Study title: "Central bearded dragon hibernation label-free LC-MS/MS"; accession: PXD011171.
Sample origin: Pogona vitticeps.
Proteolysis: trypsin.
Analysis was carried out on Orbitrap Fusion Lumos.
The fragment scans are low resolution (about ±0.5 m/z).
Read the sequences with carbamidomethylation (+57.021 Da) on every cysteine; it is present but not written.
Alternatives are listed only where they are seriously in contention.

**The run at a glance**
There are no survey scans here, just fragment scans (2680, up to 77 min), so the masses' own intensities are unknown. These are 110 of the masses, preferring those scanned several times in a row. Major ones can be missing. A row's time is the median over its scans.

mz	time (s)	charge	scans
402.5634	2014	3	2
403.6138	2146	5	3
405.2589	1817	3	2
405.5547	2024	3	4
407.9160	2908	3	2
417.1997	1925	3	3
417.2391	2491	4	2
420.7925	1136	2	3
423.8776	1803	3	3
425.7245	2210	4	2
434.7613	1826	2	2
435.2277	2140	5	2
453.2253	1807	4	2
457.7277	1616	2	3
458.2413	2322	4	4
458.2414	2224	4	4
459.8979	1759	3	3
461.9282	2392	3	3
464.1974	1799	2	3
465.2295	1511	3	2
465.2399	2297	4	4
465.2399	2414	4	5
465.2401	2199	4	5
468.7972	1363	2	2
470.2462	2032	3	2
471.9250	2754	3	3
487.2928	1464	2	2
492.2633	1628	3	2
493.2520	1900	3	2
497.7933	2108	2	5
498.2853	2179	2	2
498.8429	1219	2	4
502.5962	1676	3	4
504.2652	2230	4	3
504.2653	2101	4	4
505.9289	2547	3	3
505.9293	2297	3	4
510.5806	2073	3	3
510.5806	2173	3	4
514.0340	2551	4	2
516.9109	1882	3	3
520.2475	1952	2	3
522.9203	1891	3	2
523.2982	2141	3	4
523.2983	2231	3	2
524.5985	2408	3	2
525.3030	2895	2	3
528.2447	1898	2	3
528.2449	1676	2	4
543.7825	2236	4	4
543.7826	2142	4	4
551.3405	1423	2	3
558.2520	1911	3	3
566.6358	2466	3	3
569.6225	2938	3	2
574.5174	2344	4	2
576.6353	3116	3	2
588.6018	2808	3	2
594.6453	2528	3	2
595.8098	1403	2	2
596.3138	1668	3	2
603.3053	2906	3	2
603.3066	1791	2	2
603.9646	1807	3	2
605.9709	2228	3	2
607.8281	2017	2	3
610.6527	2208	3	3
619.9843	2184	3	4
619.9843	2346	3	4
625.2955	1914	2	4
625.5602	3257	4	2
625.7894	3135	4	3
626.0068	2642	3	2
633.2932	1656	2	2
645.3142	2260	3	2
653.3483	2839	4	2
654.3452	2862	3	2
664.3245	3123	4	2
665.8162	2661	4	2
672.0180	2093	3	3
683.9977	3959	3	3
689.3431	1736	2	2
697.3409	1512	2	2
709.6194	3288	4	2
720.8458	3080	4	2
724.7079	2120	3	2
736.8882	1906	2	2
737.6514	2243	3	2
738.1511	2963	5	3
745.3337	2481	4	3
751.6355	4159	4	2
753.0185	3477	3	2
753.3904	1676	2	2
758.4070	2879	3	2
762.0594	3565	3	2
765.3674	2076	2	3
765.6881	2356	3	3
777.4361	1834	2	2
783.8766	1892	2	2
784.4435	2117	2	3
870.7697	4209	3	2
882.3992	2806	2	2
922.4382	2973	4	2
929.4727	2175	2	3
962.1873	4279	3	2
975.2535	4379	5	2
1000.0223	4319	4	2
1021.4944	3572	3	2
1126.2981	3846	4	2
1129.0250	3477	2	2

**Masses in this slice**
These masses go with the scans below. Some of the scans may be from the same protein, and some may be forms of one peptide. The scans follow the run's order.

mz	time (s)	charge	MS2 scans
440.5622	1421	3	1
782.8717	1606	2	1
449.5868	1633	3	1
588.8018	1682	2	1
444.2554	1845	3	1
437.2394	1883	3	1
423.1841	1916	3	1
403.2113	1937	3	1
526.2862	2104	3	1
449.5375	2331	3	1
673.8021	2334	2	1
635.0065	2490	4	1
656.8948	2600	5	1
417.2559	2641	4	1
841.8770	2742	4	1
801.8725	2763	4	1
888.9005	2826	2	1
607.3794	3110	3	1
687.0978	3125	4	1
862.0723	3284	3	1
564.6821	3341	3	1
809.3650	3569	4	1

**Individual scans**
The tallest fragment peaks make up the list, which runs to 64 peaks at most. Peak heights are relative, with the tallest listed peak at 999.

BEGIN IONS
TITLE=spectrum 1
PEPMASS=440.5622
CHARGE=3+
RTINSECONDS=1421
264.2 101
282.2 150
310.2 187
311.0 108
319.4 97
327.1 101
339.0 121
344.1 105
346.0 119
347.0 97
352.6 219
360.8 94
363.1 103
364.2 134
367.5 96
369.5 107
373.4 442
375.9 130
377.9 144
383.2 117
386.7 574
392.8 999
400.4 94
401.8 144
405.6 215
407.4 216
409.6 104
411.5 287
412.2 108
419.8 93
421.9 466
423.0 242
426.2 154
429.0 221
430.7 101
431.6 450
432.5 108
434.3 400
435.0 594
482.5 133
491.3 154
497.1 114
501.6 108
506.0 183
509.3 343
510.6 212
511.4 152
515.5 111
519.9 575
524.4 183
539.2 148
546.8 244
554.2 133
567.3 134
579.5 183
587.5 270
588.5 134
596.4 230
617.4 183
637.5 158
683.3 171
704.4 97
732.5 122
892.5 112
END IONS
Annotated peaks: {"b(3)": 282.2, "y(2)": 310.2, "b(4)": 339.0, "y(11)(3+)": 392.8, "y(7)(2+)": 412.2, "b(5)": 426.2, "y(9)(2+) or y(4)-H2O": 491.3, "b(6) or b(11)-H2O(2+)": 497.1, "b(11)(2+)": 506.0, "y(4)": 509.3, "y(10)(2+)": 519.9, "b(7)": 554.2, "b(12)(2+)": 587.5, "y(5)": 637.5, "b(8)": 683.3}
Possible identities:
1) SGHGSAGEKAKYK, probability 0.99

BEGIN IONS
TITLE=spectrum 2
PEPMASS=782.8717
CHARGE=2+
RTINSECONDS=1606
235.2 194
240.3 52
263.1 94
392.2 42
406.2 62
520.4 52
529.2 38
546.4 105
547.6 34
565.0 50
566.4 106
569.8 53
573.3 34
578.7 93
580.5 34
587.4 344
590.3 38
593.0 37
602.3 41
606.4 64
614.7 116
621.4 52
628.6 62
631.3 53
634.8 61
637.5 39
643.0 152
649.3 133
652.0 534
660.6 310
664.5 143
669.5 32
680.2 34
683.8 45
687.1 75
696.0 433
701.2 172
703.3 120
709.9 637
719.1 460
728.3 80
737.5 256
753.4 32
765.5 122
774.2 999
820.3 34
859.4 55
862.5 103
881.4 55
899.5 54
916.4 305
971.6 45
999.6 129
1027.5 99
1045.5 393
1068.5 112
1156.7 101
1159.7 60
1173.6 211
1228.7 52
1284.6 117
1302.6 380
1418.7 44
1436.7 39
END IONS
Annotated peaks: {"a(2)": 235.2, "b(2)": 263.1, "b(3)": 392.2, "y(3)": 406.2, "b(4)": 520.4, "y(4)": 566.4, "y(9)(2+)": 587.4, "a(5)": 621.4, "b(5)-H2O": 631.3, "y(10)-H2O(2+)": 643.0, "b(5)": 649.3, "y(10)(2+)": 652.0, "b(10)(2+)": 660.6, "y(5)": 703.3, "b(11)(2+)": 709.9, "parent-H2O(2+)": 774.2, "y(6)": 859.4, "b(7)": 862.5, "y(7)-NH3": 899.5, "y(7)": 916.4, "a(8)": 971.6, "b(8)": 999.6, "y(8)-H2O": 1027.5, "y(8)": 1045.5, "b(9)": 1159.7, "y(9)": 1173.6, "y(10)-H2O": 1284.6, "y(10)": 1302.6, "b(11)": 1418.7}
Possible identities:
1) YVEKEGRHCCVK, probability 0.99

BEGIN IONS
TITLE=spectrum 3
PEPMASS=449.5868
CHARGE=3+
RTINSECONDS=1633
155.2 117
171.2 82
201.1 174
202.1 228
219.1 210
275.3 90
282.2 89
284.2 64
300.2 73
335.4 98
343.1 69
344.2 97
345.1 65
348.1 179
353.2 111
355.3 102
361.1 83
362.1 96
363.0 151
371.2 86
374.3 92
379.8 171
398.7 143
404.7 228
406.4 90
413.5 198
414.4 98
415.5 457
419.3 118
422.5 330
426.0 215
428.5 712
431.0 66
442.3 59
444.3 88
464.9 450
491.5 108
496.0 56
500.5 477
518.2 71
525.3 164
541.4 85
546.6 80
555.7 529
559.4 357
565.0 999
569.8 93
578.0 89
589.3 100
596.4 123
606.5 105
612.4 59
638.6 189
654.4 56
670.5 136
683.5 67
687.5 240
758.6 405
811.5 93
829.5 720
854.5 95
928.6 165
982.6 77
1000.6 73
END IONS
Annotated peaks: {"b(2)-H2O": 201.1, "b(2)": 219.1, "y(2)": 275.3, "y(6)(2+)": 344.2, "b(3)": 348.1, "y(3)": 374.3, "y(7)(2+)": 379.8, "y(8)(2+)": 415.5, "b(4)": 419.3, "y(9)(2+)": 464.9, "y(10)(2+)": 500.5, "b(5)": 518.2, "y(5)-H2O": 541.4, "y(5)": 559.4, "y(11)(2+)": 565.0, "b(6)": 589.3, "y(12)(2+)": 638.6, "y(6)-NH3": 670.5, "y(6)": 687.5, "y(7)": 758.6, "y(8)": 829.5, "y(9)": 928.6, "y(10)-NH3": 982.6}
Possible identities:
1) AM(ox)EAVAAQGKVKK, probability 0.99

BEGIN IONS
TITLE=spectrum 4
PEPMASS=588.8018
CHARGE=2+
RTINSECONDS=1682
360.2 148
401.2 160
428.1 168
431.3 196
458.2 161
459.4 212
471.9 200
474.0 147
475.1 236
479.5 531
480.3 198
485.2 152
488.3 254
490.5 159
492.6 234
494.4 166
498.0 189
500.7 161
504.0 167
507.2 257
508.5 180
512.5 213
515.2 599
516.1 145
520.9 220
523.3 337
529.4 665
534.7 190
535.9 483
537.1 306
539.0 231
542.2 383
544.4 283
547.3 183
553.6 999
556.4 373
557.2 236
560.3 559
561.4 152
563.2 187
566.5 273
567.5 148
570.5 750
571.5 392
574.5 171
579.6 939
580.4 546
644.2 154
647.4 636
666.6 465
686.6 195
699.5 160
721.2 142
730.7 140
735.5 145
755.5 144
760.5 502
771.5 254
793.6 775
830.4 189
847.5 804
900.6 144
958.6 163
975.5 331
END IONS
Annotated peaks: {"y(3)": 360.2, "y(4)": 431.3, "y(9)(2+)": 488.3, "y(5)": 560.3, "y(5) isotope": 561.4, "parent-H2O(2+)": 579.6, "y(6)": 647.4, "y(7)": 760.5, "y(8)-NH3": 830.4, "y(8)": 847.5, "y(9)": 975.5}
Possible identities:
1) SNQSLSEARGK, probability 0.99

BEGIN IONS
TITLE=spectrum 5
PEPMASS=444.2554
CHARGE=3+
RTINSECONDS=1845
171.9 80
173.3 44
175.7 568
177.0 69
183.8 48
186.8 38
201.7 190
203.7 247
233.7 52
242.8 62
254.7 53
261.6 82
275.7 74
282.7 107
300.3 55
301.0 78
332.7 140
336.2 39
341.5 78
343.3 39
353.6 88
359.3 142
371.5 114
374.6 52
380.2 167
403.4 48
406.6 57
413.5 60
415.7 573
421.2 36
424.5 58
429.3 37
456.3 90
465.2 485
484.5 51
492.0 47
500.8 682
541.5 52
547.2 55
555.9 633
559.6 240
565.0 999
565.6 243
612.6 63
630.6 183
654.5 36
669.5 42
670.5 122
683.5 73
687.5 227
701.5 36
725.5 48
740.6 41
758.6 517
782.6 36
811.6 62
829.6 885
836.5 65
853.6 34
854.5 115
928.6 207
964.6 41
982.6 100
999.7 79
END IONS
Compared with scan 3, the neutral mass is about 15.99 Da lighter. Recurring here: scan 3's y(6), y(7), y(7)(2+), y(8), y(9), y(9)(2+), y(10)(2+) and y(11)(2+). Moved by the same mass, divided by the ion's charge: scan 3's b(4) to 403.4, y(12)(2+) to 630.6.
Annotated peaks: {"y(7)(2+)": 380.2, "b(4)": 403.4, "y(9)(2+)": 465.2, "y(4)-H2O": 484.5, "y(10)(2+)": 500.8, "y(5)-H2O": 541.5, "y(11)-H2O(2+)": 555.9, "y(5)": 559.6, "y(11)(2+)": 565.0, "y(12)(2+)": 630.6, "y(6)-NH3": 670.5, "y(6)": 687.5, "y(7)": 758.6, "y(8)": 829.6, "y(9)": 928.6, "y(10)": 999.7}
Possible identities:
1) AMEAVAAQGKVKK, probability 0.99

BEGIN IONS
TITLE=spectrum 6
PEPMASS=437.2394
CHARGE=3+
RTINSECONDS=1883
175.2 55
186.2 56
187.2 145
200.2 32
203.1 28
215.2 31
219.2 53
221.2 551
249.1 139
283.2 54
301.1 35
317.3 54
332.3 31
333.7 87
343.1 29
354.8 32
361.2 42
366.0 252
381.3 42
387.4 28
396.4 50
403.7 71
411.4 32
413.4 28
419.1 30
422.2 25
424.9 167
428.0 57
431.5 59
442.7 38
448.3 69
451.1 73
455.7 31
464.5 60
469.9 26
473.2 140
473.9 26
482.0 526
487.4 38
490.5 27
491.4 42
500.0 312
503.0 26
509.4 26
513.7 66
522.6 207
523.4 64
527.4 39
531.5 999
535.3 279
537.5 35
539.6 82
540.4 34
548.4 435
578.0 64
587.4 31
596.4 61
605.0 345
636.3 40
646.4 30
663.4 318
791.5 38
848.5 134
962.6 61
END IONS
Annotated peaks: {"y(1)": 175.2, "a(2)": 221.2, "b(2)": 249.1, "y(3)": 317.3, "y(7)(2+)": 396.4, "y(8)(2+)": 424.9, "y(4)": 448.3, "y(9)-H2O(2+) or y(9)-NH3(2+)": 473.2, "y(9)(2+)": 482.0, "y(10)-H2O(2+)": 522.6, "y(10)(2+)": 531.5, "y(5)": 535.3, "y(11)(2+)": 605.0, "y(6)": 663.4, "y(7)": 791.5, "y(8)": 848.5, "y(9)": 962.6}
Possible identities:
1) TFVNGKKSMAAR, probability 0.99

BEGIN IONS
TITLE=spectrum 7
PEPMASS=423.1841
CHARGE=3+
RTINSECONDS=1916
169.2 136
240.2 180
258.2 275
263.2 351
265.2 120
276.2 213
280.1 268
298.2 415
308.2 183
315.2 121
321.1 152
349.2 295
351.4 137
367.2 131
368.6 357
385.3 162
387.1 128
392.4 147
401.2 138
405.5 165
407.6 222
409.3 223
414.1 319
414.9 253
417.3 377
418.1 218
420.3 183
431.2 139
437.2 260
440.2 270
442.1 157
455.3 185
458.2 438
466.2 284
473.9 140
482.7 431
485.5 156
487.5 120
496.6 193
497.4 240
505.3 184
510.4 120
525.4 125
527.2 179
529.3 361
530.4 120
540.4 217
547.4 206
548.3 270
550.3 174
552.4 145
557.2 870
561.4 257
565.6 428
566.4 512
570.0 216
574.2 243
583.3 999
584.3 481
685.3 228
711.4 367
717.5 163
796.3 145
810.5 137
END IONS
Annotated peaks: {"y(2)": 276.2, "b(2)-H2O": 280.1, "b(2)": 298.2, "parent-H2O(3+)": 417.3, "b(3)": 458.2, "b(4)": 557.2, "b(8)(2+)": 561.4, "y(8)(2+)": 565.6, "y(4)": 583.3, "y(4) isotope": 584.3, "b(5)": 685.3, "y(5)": 711.4, "y(6)": 810.5}
Possible identities:
1) HCCVKCFEK, probability 0.99

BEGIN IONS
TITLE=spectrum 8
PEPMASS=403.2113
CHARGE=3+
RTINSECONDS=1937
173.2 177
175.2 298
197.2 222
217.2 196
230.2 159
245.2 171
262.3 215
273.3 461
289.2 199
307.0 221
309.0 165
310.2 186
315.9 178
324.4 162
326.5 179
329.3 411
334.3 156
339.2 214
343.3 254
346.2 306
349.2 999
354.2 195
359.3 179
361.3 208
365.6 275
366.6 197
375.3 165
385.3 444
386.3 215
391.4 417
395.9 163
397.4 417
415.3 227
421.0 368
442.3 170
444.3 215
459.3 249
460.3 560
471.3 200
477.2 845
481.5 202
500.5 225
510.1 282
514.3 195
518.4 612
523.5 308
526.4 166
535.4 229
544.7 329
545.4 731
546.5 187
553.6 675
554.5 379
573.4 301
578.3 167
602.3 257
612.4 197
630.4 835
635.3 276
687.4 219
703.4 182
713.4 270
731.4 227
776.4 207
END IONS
Annotated peaks: {"b(2)": 173.2, "y(1)": 175.2, "y(2)-NH3": 245.2, "y(2)": 262.3, "b(6)(2+)": 315.9, "b(3)": 329.3, "y(9)(3+)": 346.2, "y(3)": 349.2, "parent-H2O(3+)": 397.4, "y(4)-H2O": 459.3, "y(4)": 477.2, "y(9)(2+)": 518.4, "y(10)(2+)": 553.6, "b(5)": 573.4, "y(5)": 578.3, "b(6)-H2O": 612.4, "b(6)": 630.4, "y(6)": 635.3, "b(7)-H2O": 713.4, "b(7)": 731.4}
Possible identities:
1) TARPFGTQSSR, probability 0.99

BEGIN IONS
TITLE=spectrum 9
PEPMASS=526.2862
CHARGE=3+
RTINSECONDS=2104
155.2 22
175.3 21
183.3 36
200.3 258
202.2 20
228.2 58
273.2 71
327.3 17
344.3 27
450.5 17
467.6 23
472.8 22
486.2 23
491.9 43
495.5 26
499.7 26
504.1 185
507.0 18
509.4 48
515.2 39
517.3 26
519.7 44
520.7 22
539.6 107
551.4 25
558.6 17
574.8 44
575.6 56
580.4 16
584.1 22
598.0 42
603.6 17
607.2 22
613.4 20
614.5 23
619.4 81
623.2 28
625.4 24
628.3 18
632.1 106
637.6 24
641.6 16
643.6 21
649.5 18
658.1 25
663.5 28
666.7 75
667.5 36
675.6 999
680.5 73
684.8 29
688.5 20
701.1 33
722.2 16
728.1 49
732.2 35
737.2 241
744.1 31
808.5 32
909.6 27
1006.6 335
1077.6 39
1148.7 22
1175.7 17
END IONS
Annotated peaks: {"y(1)": 175.3, "a(2)": 200.3, "b(2)": 228.2, "y(8)(2+)": 504.1, "y(9)(2+)": 539.6, "y(4)": 551.4, "y(10)(2+)": 574.8, "y(11)(2+)": 632.1, "y(5)-NH3": 663.5, "y(12)(2+)": 675.6, "y(5)": 680.5, "y(13)(2+)": 732.2, "y(6)": 808.5, "y(7)": 909.6, "y(8)": 1006.6, "y(9)": 1077.6, "y(10)": 1148.7}
Possible identities:
1) NISNAAPTKETFKR, probability 0.99

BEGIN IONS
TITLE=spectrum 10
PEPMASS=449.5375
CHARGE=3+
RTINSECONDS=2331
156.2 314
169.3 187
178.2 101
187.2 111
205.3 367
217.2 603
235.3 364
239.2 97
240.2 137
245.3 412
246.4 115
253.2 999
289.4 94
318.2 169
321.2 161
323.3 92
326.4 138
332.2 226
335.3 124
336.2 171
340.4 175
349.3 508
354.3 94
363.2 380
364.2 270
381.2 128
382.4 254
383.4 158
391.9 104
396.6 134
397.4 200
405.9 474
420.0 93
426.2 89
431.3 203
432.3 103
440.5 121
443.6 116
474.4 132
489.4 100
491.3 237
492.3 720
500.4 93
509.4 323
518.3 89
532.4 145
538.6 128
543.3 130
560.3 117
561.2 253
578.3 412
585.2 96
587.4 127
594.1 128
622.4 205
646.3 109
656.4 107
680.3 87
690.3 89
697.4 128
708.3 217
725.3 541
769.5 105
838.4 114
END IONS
Annotated peaks: {"y(1)": 156.2, "y(2)": 253.2, "b(2)": 321.2, "b(5)(2+) or y(3)-H2O": 363.2, "y(3)": 381.2, "b(6)(2+)": 420.0, "y(4)-H2O": 491.3, "y(4)-NH3": 492.3, "y(4)": 509.4, "b(4)-H2O": 560.3, "b(4)-NH3": 561.2, "b(4)": 578.3, "y(9)(2+)": 594.1, "y(5)": 622.4, "b(5)": 725.3, "y(6)": 769.5, "b(6)": 838.4}
Possible identities:
1) CCKEFLQQPH, probability 0.99

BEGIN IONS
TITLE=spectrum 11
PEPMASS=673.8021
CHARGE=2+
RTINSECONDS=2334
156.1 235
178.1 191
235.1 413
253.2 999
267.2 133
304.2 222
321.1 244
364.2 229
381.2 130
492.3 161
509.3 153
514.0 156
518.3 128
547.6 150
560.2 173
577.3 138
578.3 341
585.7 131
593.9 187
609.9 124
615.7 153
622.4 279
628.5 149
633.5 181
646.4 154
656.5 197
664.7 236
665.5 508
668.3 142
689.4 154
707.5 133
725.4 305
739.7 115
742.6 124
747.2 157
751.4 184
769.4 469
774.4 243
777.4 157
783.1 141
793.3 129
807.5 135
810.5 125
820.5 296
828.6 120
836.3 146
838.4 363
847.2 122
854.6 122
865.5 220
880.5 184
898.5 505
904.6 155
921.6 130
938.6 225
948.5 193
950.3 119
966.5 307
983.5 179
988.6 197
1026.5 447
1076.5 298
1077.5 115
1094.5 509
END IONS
The same neutral mass as scan 10, in a different charge state and at about the same time. The peaks in common include scan 10's b(6), y(1), y(2), y(3), y(4), y(5), y(6) and y(9)(2+).
Annotated peaks: {"y(1)": 156.1, "y(2)-H2O": 235.1, "y(2)": 253.2, "b(2)": 321.1, "y(3)-NH3": 364.2, "y(3)": 381.2, "y(4)": 509.3, "y(8)(2+)": 514.0, "b(4)-H2O": 560.2, "b(4)": 578.3, "y(9)(2+)": 593.9, "y(5)": 622.4, "parent-H2O(2+)": 664.7, "b(5)": 725.4, "y(6)": 769.4, "b(6)": 838.4, "y(7)-H2O": 880.5, "y(7)": 898.5, "b(7)-H2O": 948.5, "b(7)": 966.5, "y(8)": 1026.5, "b(8)-H2O": 1076.5, "b(8)-H2O isotope": 1077.5, "b(8)": 1094.5}
Possible identities:
1) CCKEFLQQPH, probability 0.99

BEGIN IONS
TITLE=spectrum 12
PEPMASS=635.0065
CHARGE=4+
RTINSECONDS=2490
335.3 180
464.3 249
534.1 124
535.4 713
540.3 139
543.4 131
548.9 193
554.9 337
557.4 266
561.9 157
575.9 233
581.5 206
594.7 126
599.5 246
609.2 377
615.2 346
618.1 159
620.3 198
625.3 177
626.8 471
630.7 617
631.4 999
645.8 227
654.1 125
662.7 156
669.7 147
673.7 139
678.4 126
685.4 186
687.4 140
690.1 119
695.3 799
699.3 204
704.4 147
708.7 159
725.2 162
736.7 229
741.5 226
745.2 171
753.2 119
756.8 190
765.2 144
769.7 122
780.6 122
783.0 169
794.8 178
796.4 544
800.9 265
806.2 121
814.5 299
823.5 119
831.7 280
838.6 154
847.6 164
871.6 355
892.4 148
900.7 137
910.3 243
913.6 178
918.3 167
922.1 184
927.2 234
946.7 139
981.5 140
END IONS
Annotated peaks: {"y(2)": 335.3, "y(3)": 464.3, "y(4)": 535.4, "b(4)": 557.4, "b(14)(3+)": 615.2, "b(9)(2+)": 625.3, "parent-H2O(4+)": 630.7, "b(5)": 685.4, "y(5)": 695.3, "y(6)": 796.4, "b(12)(2+)": 814.5, "b(13)(2+)": 871.6, "y(7)-H2O": 892.4, "y(7)": 910.3, "b(14)(2+)": 922.1, "y(14)(2+)": 927.2, "y(8)": 981.5}
Possible identities:
1) HCCVKCFEKFCANTCAECR, probability 0.99

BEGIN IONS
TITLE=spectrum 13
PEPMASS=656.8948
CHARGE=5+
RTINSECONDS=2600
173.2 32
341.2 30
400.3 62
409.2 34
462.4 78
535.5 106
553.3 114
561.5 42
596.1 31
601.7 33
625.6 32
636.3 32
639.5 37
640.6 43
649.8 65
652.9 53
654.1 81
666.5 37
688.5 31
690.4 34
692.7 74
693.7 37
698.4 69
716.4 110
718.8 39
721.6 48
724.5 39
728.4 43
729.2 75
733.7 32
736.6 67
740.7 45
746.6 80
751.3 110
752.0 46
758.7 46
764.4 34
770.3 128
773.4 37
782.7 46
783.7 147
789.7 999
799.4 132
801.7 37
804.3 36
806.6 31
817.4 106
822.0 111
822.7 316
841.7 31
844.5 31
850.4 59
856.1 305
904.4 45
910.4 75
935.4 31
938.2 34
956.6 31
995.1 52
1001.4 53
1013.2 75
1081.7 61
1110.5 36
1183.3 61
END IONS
Annotated peaks: {"y(3)": 341.2, "b(6)": 553.3, "b(7)": 716.4, "y(18)(3+)": 770.3, "b(8)-H2O": 799.4, "b(8)": 817.4, "y(20)(3+)": 822.0, "b(16)(2+)": 856.1, "y(19)(2+)": 1183.3}
Possible identities:
1) HSGPSSYTVGTMSDRFDCHYCRQPLHGK, probability 0.99

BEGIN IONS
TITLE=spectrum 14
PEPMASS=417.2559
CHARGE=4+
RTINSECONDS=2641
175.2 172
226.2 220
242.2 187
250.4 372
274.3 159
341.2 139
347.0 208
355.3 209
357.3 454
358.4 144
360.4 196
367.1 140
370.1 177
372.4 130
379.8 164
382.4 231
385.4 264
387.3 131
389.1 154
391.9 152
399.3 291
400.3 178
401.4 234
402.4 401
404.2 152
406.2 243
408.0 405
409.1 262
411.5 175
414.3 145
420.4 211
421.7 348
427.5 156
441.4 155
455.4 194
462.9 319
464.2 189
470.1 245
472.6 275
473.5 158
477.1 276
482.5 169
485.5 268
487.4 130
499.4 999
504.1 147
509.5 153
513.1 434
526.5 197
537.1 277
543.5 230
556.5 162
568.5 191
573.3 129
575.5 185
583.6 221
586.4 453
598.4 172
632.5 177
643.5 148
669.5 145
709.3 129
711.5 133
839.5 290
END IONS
Annotated peaks: {"y(1)": 175.2, "b(2)": 242.2, "y(4)(2+)": 250.4, "y(2)": 274.3, "b(3)": 355.3, "y(3)": 402.4, "y(7)(2+)": 414.3, "b(8)(2+)": 420.4, "b(9)(2+)": 477.1, "y(4)": 499.4, "y(5)": 586.4, "b(5)": 598.4, "b(6)": 669.5, "b(8)": 839.5}
Possible identities:
1) LKIDKAVALQSPQVR, probability 0.99

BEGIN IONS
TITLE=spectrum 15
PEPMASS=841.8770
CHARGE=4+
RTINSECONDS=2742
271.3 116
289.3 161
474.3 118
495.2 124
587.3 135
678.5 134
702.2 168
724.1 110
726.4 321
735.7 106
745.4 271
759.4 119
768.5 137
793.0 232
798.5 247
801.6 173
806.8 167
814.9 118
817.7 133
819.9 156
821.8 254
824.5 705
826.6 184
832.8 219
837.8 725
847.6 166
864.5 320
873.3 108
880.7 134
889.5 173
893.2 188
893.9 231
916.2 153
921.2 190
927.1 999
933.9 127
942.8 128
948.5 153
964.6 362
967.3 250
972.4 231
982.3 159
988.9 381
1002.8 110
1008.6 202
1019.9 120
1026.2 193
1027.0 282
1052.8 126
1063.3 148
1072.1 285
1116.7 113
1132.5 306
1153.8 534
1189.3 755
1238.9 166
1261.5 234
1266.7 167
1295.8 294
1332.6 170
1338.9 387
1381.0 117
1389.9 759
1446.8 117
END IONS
Annotated peaks: {"b(2)": 289.3, "b(4)": 474.3, "y(4)": 495.2, "b(5)": 587.3, "b(18)(3+)": 678.5, "b(19)(3+)": 702.2, "y(6)": 726.4, "b(20)(3+)": 745.4, "parent-H2O(4+)": 837.8, "b(22)(3+)": 847.6, "y(22)(3+)": 864.5, "b(23)(3+)": 880.7, "b(9)": 889.5, "y(24)(3+)": 927.1, "b(17)(2+)": 948.5, "y(25)(3+)": 964.6, "y(8)": 972.4, "b(19)(2+)": 1052.8, "y(17)(2+)": 1072.1, "y(9)": 1132.5, "y(18)(2+)": 1153.8, "y(19)(2+)": 1189.3, "y(20)(2+)": 1238.9, "y(10)": 1261.5, "y(22)(2+)": 1295.8, "y(11)": 1332.6, "y(23)(2+)": 1338.9, "y(24)(2+)": 1389.9}
Possible identities:
1) CKNAITSGGVAYQERPYHAECFVCATCSK, probability 0.99

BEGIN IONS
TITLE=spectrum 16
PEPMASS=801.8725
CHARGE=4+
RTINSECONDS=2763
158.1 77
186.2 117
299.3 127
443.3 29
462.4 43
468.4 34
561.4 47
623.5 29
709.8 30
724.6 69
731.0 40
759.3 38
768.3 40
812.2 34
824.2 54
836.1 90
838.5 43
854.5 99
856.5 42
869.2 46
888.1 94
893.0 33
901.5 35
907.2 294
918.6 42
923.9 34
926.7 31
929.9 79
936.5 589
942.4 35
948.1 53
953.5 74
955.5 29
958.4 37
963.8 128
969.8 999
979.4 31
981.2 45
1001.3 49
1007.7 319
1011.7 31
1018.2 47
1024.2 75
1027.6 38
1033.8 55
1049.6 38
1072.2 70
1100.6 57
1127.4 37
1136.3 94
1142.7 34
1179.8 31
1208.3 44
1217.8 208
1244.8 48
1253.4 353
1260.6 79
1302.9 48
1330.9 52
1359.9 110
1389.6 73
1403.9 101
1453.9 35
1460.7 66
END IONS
Annotated peaks: {"a(2)": 158.1, "b(2)": 186.2, "b(3)": 299.3, "y(5)": 623.5, "y(12)(2+)": 731.0, "y(20)(3+)": 836.1, "y(7)": 854.5, "y(22)(3+)": 888.1, "y(23)(3+)": 907.2, "y(8)": 953.5, "y(25)(3+)": 969.8, "y(16)(2+)": 1007.7, "y(17)(2+)": 1072.2, "y(9)": 1100.6, "y(18)(2+)": 1136.3, "y(19)(2+)": 1217.8, "y(20)(2+)": 1253.4, "y(10)": 1260.6, "y(21)(2+)": 1302.9, "y(23)(2+)": 1359.9, "y(11)": 1389.6, "y(25)(2+)": 1453.9, "y(12)": 1460.7}
Possible identities:
1) NAITSGGVAYQERPYHAECFVCATCSKK, probability 0.99

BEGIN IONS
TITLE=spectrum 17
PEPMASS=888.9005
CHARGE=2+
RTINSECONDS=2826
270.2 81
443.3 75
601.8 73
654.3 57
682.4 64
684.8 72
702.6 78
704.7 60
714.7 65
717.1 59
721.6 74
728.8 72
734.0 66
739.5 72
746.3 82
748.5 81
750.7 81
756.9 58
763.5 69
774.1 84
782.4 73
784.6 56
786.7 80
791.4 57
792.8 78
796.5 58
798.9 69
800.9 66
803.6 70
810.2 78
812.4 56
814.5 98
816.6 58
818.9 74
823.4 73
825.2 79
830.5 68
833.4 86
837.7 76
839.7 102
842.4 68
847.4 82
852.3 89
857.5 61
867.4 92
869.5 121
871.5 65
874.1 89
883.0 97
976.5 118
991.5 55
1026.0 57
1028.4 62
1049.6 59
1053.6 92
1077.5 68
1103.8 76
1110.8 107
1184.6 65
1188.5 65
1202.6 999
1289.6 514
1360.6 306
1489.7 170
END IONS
Annotated peaks: {"b(3)-H2O": 270.2, "y(10)(2+)": 601.8, "b(7)-H2O": 654.3, "y(7)-H2O": 871.5, "y(8)": 976.5, "y(10)-H2O": 1184.6, "y(10)": 1202.6, "y(11)": 1289.6, "y(12)": 1360.6, "y(13)": 1489.7}
Possible identities:
1) TSVEASPESTFEYSSR, probability 0.90

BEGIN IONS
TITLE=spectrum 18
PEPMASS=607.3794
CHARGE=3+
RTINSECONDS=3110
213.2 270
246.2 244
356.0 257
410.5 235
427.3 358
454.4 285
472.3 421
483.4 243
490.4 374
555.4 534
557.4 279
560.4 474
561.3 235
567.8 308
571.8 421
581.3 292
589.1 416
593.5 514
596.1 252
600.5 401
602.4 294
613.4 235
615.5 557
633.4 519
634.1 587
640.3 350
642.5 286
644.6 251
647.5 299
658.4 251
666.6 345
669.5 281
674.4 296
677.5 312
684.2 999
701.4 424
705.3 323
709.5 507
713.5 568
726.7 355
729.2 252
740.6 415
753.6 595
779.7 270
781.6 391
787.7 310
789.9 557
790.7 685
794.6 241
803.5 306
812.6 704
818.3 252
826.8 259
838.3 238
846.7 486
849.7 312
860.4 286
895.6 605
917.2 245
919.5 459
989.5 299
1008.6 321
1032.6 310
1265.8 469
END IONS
Annotated peaks: {"y(2)": 246.2, "b(4)": 454.4, "y(4)": 472.3, "b(5)": 555.4, "y(5)": 600.5, "y(11)(2+)": 633.4, "y(12)(2+)": 684.2, "y(6)": 713.5, "y(13)(2+)": 740.6, "y(14)(2+)": 789.9, "y(7)-H2O": 794.6, "y(7)": 812.6, "y(15)(2+)": 846.7, "b(8)": 895.6, "b(9)": 1008.6, "y(11)": 1265.8}
Possible identities:
1) KIVITPENIVLKPEVK, probability 0.99

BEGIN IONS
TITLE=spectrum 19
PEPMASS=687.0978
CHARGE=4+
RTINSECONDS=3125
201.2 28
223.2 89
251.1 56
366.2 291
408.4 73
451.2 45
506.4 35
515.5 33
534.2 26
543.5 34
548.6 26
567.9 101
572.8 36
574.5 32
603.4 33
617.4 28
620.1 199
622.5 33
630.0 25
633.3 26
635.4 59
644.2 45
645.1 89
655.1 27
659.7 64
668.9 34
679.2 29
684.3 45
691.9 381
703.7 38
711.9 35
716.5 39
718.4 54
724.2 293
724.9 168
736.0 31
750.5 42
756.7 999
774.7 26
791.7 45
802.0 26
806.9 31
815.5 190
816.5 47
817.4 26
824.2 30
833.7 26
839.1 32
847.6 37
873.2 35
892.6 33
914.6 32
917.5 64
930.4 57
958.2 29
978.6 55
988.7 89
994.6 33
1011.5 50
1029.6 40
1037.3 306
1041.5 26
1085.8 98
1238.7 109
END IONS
Annotated peaks: {"a(2)": 223.2, "b(2)": 251.1, "b(3)": 366.2, "a(4)": 451.2, "y(5)": 574.5, "y(10)(2+)": 620.1, "y(17)(3+)": 691.9, "y(18)(3+)": 724.2, "b(18)(3+)": 724.9, "y(19)(3+)": 756.7, "y(7)": 815.5, "y(7) isotope": 816.5, "y(8)": 978.6, "y(16)(2+)": 988.7, "y(17)(2+)": 1037.3, "y(18)(2+)": 1085.8, "y(10)": 1238.7}
Possible identities:
1) SYDIPPPPMDEKHPYYQIISKAR, probability 0.99

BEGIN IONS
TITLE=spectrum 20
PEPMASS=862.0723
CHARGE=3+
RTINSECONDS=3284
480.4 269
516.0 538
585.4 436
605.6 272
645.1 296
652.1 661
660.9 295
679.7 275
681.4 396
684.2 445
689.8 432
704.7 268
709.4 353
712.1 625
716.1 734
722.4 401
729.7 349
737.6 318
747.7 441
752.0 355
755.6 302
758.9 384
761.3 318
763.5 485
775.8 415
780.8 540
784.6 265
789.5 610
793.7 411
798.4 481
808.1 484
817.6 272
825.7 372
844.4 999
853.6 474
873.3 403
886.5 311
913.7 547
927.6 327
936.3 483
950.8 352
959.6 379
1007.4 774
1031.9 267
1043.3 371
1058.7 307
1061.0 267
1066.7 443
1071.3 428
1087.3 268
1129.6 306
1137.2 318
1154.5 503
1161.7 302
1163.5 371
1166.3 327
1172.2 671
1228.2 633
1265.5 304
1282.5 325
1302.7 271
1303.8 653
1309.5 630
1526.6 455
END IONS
Annotated peaks: {"b(9)(2+)": 480.4, "y(4) or b(11)-H2O(2+)": 585.4, "b(12)(2+)": 652.1, "y(5)": 684.2, "b(13)(2+)": 716.1, "b(14)(2+)": 789.5, "y(6)": 844.4, "b(9)": 959.6, "y(7)": 1007.4, "y(8)": 1154.5, "y(19)(2+)": 1172.2, "y(9)": 1282.5, "b(12)": 1302.7, "y(11)": 1526.6}
Possible identities:
1) KLGGQRFTAVEDQFYCVDCYK, probability 0.99

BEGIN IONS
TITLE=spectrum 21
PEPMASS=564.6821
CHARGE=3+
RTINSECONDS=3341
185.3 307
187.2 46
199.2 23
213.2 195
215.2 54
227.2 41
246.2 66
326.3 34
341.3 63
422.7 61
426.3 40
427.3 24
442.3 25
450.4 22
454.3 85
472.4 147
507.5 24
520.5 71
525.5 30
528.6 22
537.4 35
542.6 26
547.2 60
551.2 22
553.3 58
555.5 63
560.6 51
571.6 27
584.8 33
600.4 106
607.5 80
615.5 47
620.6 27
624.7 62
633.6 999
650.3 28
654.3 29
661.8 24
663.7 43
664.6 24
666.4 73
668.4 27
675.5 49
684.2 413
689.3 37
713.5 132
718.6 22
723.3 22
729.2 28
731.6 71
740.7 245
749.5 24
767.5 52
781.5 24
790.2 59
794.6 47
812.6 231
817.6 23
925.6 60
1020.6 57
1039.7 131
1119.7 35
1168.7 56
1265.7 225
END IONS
Relative to scan 18, the neutral mass is about 128.09 Da lighter. Recurring here: that scan's y(5), y(6), y(7), y(11), y(11)(2+), y(12)(2+), y(13)(2+) and y(14)(2+). Shifted by that mass: that scan's b(4) to 326.3 (b(3) here), b(8) to 767.5 (b(7) here).
Annotated peaks: {"a(2)": 185.3, "b(2)": 213.2, "y(2)": 246.2, "b(3)": 326.3, "y(4)-H2O or y(8)-H2O(2+)": 454.3, "y(4)": 472.4, "y(9)(2+)": 520.5, "y(10)(2+)": 584.8, "y(5)": 600.4, "y(11)(2+)": 633.6, "y(12)(2+)": 684.2, "y(6)": 713.5, "y(13)(2+)": 740.7, "b(7)-H2O": 749.5, "b(7)": 767.5, "y(14)(2+)": 790.2, "y(7)-H2O": 794.6, "y(7)": 812.6, "y(8)": 925.6, "y(9)": 1039.7, "y(10)": 1168.7, "y(11)": 1265.7}
Possible identities:
1) IVITPENIVLKPEVK, probability 0.99

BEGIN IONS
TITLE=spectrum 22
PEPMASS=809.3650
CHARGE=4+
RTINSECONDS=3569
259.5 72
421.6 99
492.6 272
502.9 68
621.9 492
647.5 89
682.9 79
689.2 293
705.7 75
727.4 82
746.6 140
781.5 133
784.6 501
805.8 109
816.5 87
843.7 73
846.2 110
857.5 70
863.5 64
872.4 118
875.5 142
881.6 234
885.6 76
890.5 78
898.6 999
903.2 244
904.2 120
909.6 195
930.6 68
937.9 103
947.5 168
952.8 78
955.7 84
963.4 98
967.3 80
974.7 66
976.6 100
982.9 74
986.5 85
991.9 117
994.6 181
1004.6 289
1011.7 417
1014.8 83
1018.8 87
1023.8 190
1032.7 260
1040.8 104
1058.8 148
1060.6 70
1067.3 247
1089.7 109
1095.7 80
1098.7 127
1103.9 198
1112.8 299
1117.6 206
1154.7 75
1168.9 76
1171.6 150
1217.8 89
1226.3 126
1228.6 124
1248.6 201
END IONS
Annotated peaks: {"y(3)": 421.6, "y(4)": 492.6, "b(8)(2+)": 502.9, "b(5)": 647.5, "b(6)": 746.6, "b(13)(2+)": 781.5, "y(6)": 784.6, "b(14)(2+)": 846.2, "b(7)-H2O": 857.5, "b(22)(3+)": 872.4, "b(7)": 875.5, "y(7)-NH3": 881.6, "y(7)": 898.6, "a(8)": 976.6, "b(8)-H2O": 986.5, "b(8)": 1004.6, "y(8)": 1011.7, "b(18)-H2O(2+)": 1023.8, "b(18)(2+)": 1032.7, "a(9)": 1089.7, "b(19)(2+)": 1112.8, "b(9)": 1117.6, "y(9)-NH3": 1154.7, "y(9)": 1171.6, "b(21)(2+)": 1226.3, "y(10)": 1228.6, "b(10)": 1248.6}
Possible identities:
1) MKEEEVEELMKGQEDSNGCINYEAFVR, probability 0.99

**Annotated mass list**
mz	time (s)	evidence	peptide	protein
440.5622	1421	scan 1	SGHGSAGEKAKYK	UQCRC2
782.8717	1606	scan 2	YVEKEGRHCCVK	FHL1
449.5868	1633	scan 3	AM(ox)EAVAAQGKVKK	PGAM2
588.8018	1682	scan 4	SNQSLSEARGK	SYNPO
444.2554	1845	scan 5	AMEAVAAQGKVKK	PGAM2
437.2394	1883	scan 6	TFVNGKKSMAAR	UQCRC2
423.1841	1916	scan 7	HCCVKCFEK	FHL1
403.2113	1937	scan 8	TARPFGTQSSR	SYNPO
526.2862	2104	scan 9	NISNAAPTKETFKR	CAVIN4
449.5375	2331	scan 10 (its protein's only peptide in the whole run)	CCKEFLQQPH	ACP1 (rests on one peptide)
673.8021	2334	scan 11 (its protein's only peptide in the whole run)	CCKEFLQQPH	ACP1 (rests on one peptide)
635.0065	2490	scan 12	HCCVKCFEKFCANTCAECR	FHL1
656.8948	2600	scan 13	HSGPSSYTVGTMSDRFDCHYCRQPLHGK	FHL1
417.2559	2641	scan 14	LKIDKAVALQSPQVR	UQCRC2
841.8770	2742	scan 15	CKNAITSGGVAYQERPYHAECFVCATCSK	FHL1
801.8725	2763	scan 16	NAITSGGVAYQERPYHAECFVCATCSKK	FHL1
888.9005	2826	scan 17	TSVEASPESTFEYSSR	SYNPO
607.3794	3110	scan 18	KIVITPENIVLKPEVK	CAVIN4
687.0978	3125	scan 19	SYDIPPPPMDEKHPYYQIISKAR	PGAM2
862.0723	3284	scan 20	KLGGQRFTAVEDQFYCVDCYK	FHL1
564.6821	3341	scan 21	IVITPENIVLKPEVK	CAVIN4
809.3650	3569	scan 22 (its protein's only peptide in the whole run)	MKEEEVEELMKGQEDSNGCINYEAFVR	MYL1 (rests on one peptide)

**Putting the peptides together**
- Scans 1, 6 and 14: 3 peptides of Cytochrome b-c1 complex subunit 2, mitochondrial (UQCRC2, A0A6J0U360). These scans cover residues 162-176, 246-258 and 434-445 of its 457 residues.
- Scans 2, 7, 12, 13, 15, 16 and 20: 7 peptides of Four and a half LIM domains protein 1 (FHL1, A0A6J0V5X6). These scans cover residues 6-33, 35-60 and 182-231 of its 297 residues.
- Scans 3, 5 and 19: 2 peptides of Phosphoglycerate mutase (PGAM2, A0A6J0UGJ9). These scans cover residues 118-140 and 242-254 of its 254 residues.
- Scans 4, 8 and 17: 3 peptides of Synaptopodin (SYNPO, A0A6J0UP34). These scans cover residues 496-506, 724-734 and 910-925 of its 1297 residues.
- Scans 9, 18 and 21: 3 peptides of Muscle-restricted coiled-coil protein (CAVIN4, A0A6J0TWU3). These scans cover residues 247-260 and 323-338 of its 366 residues.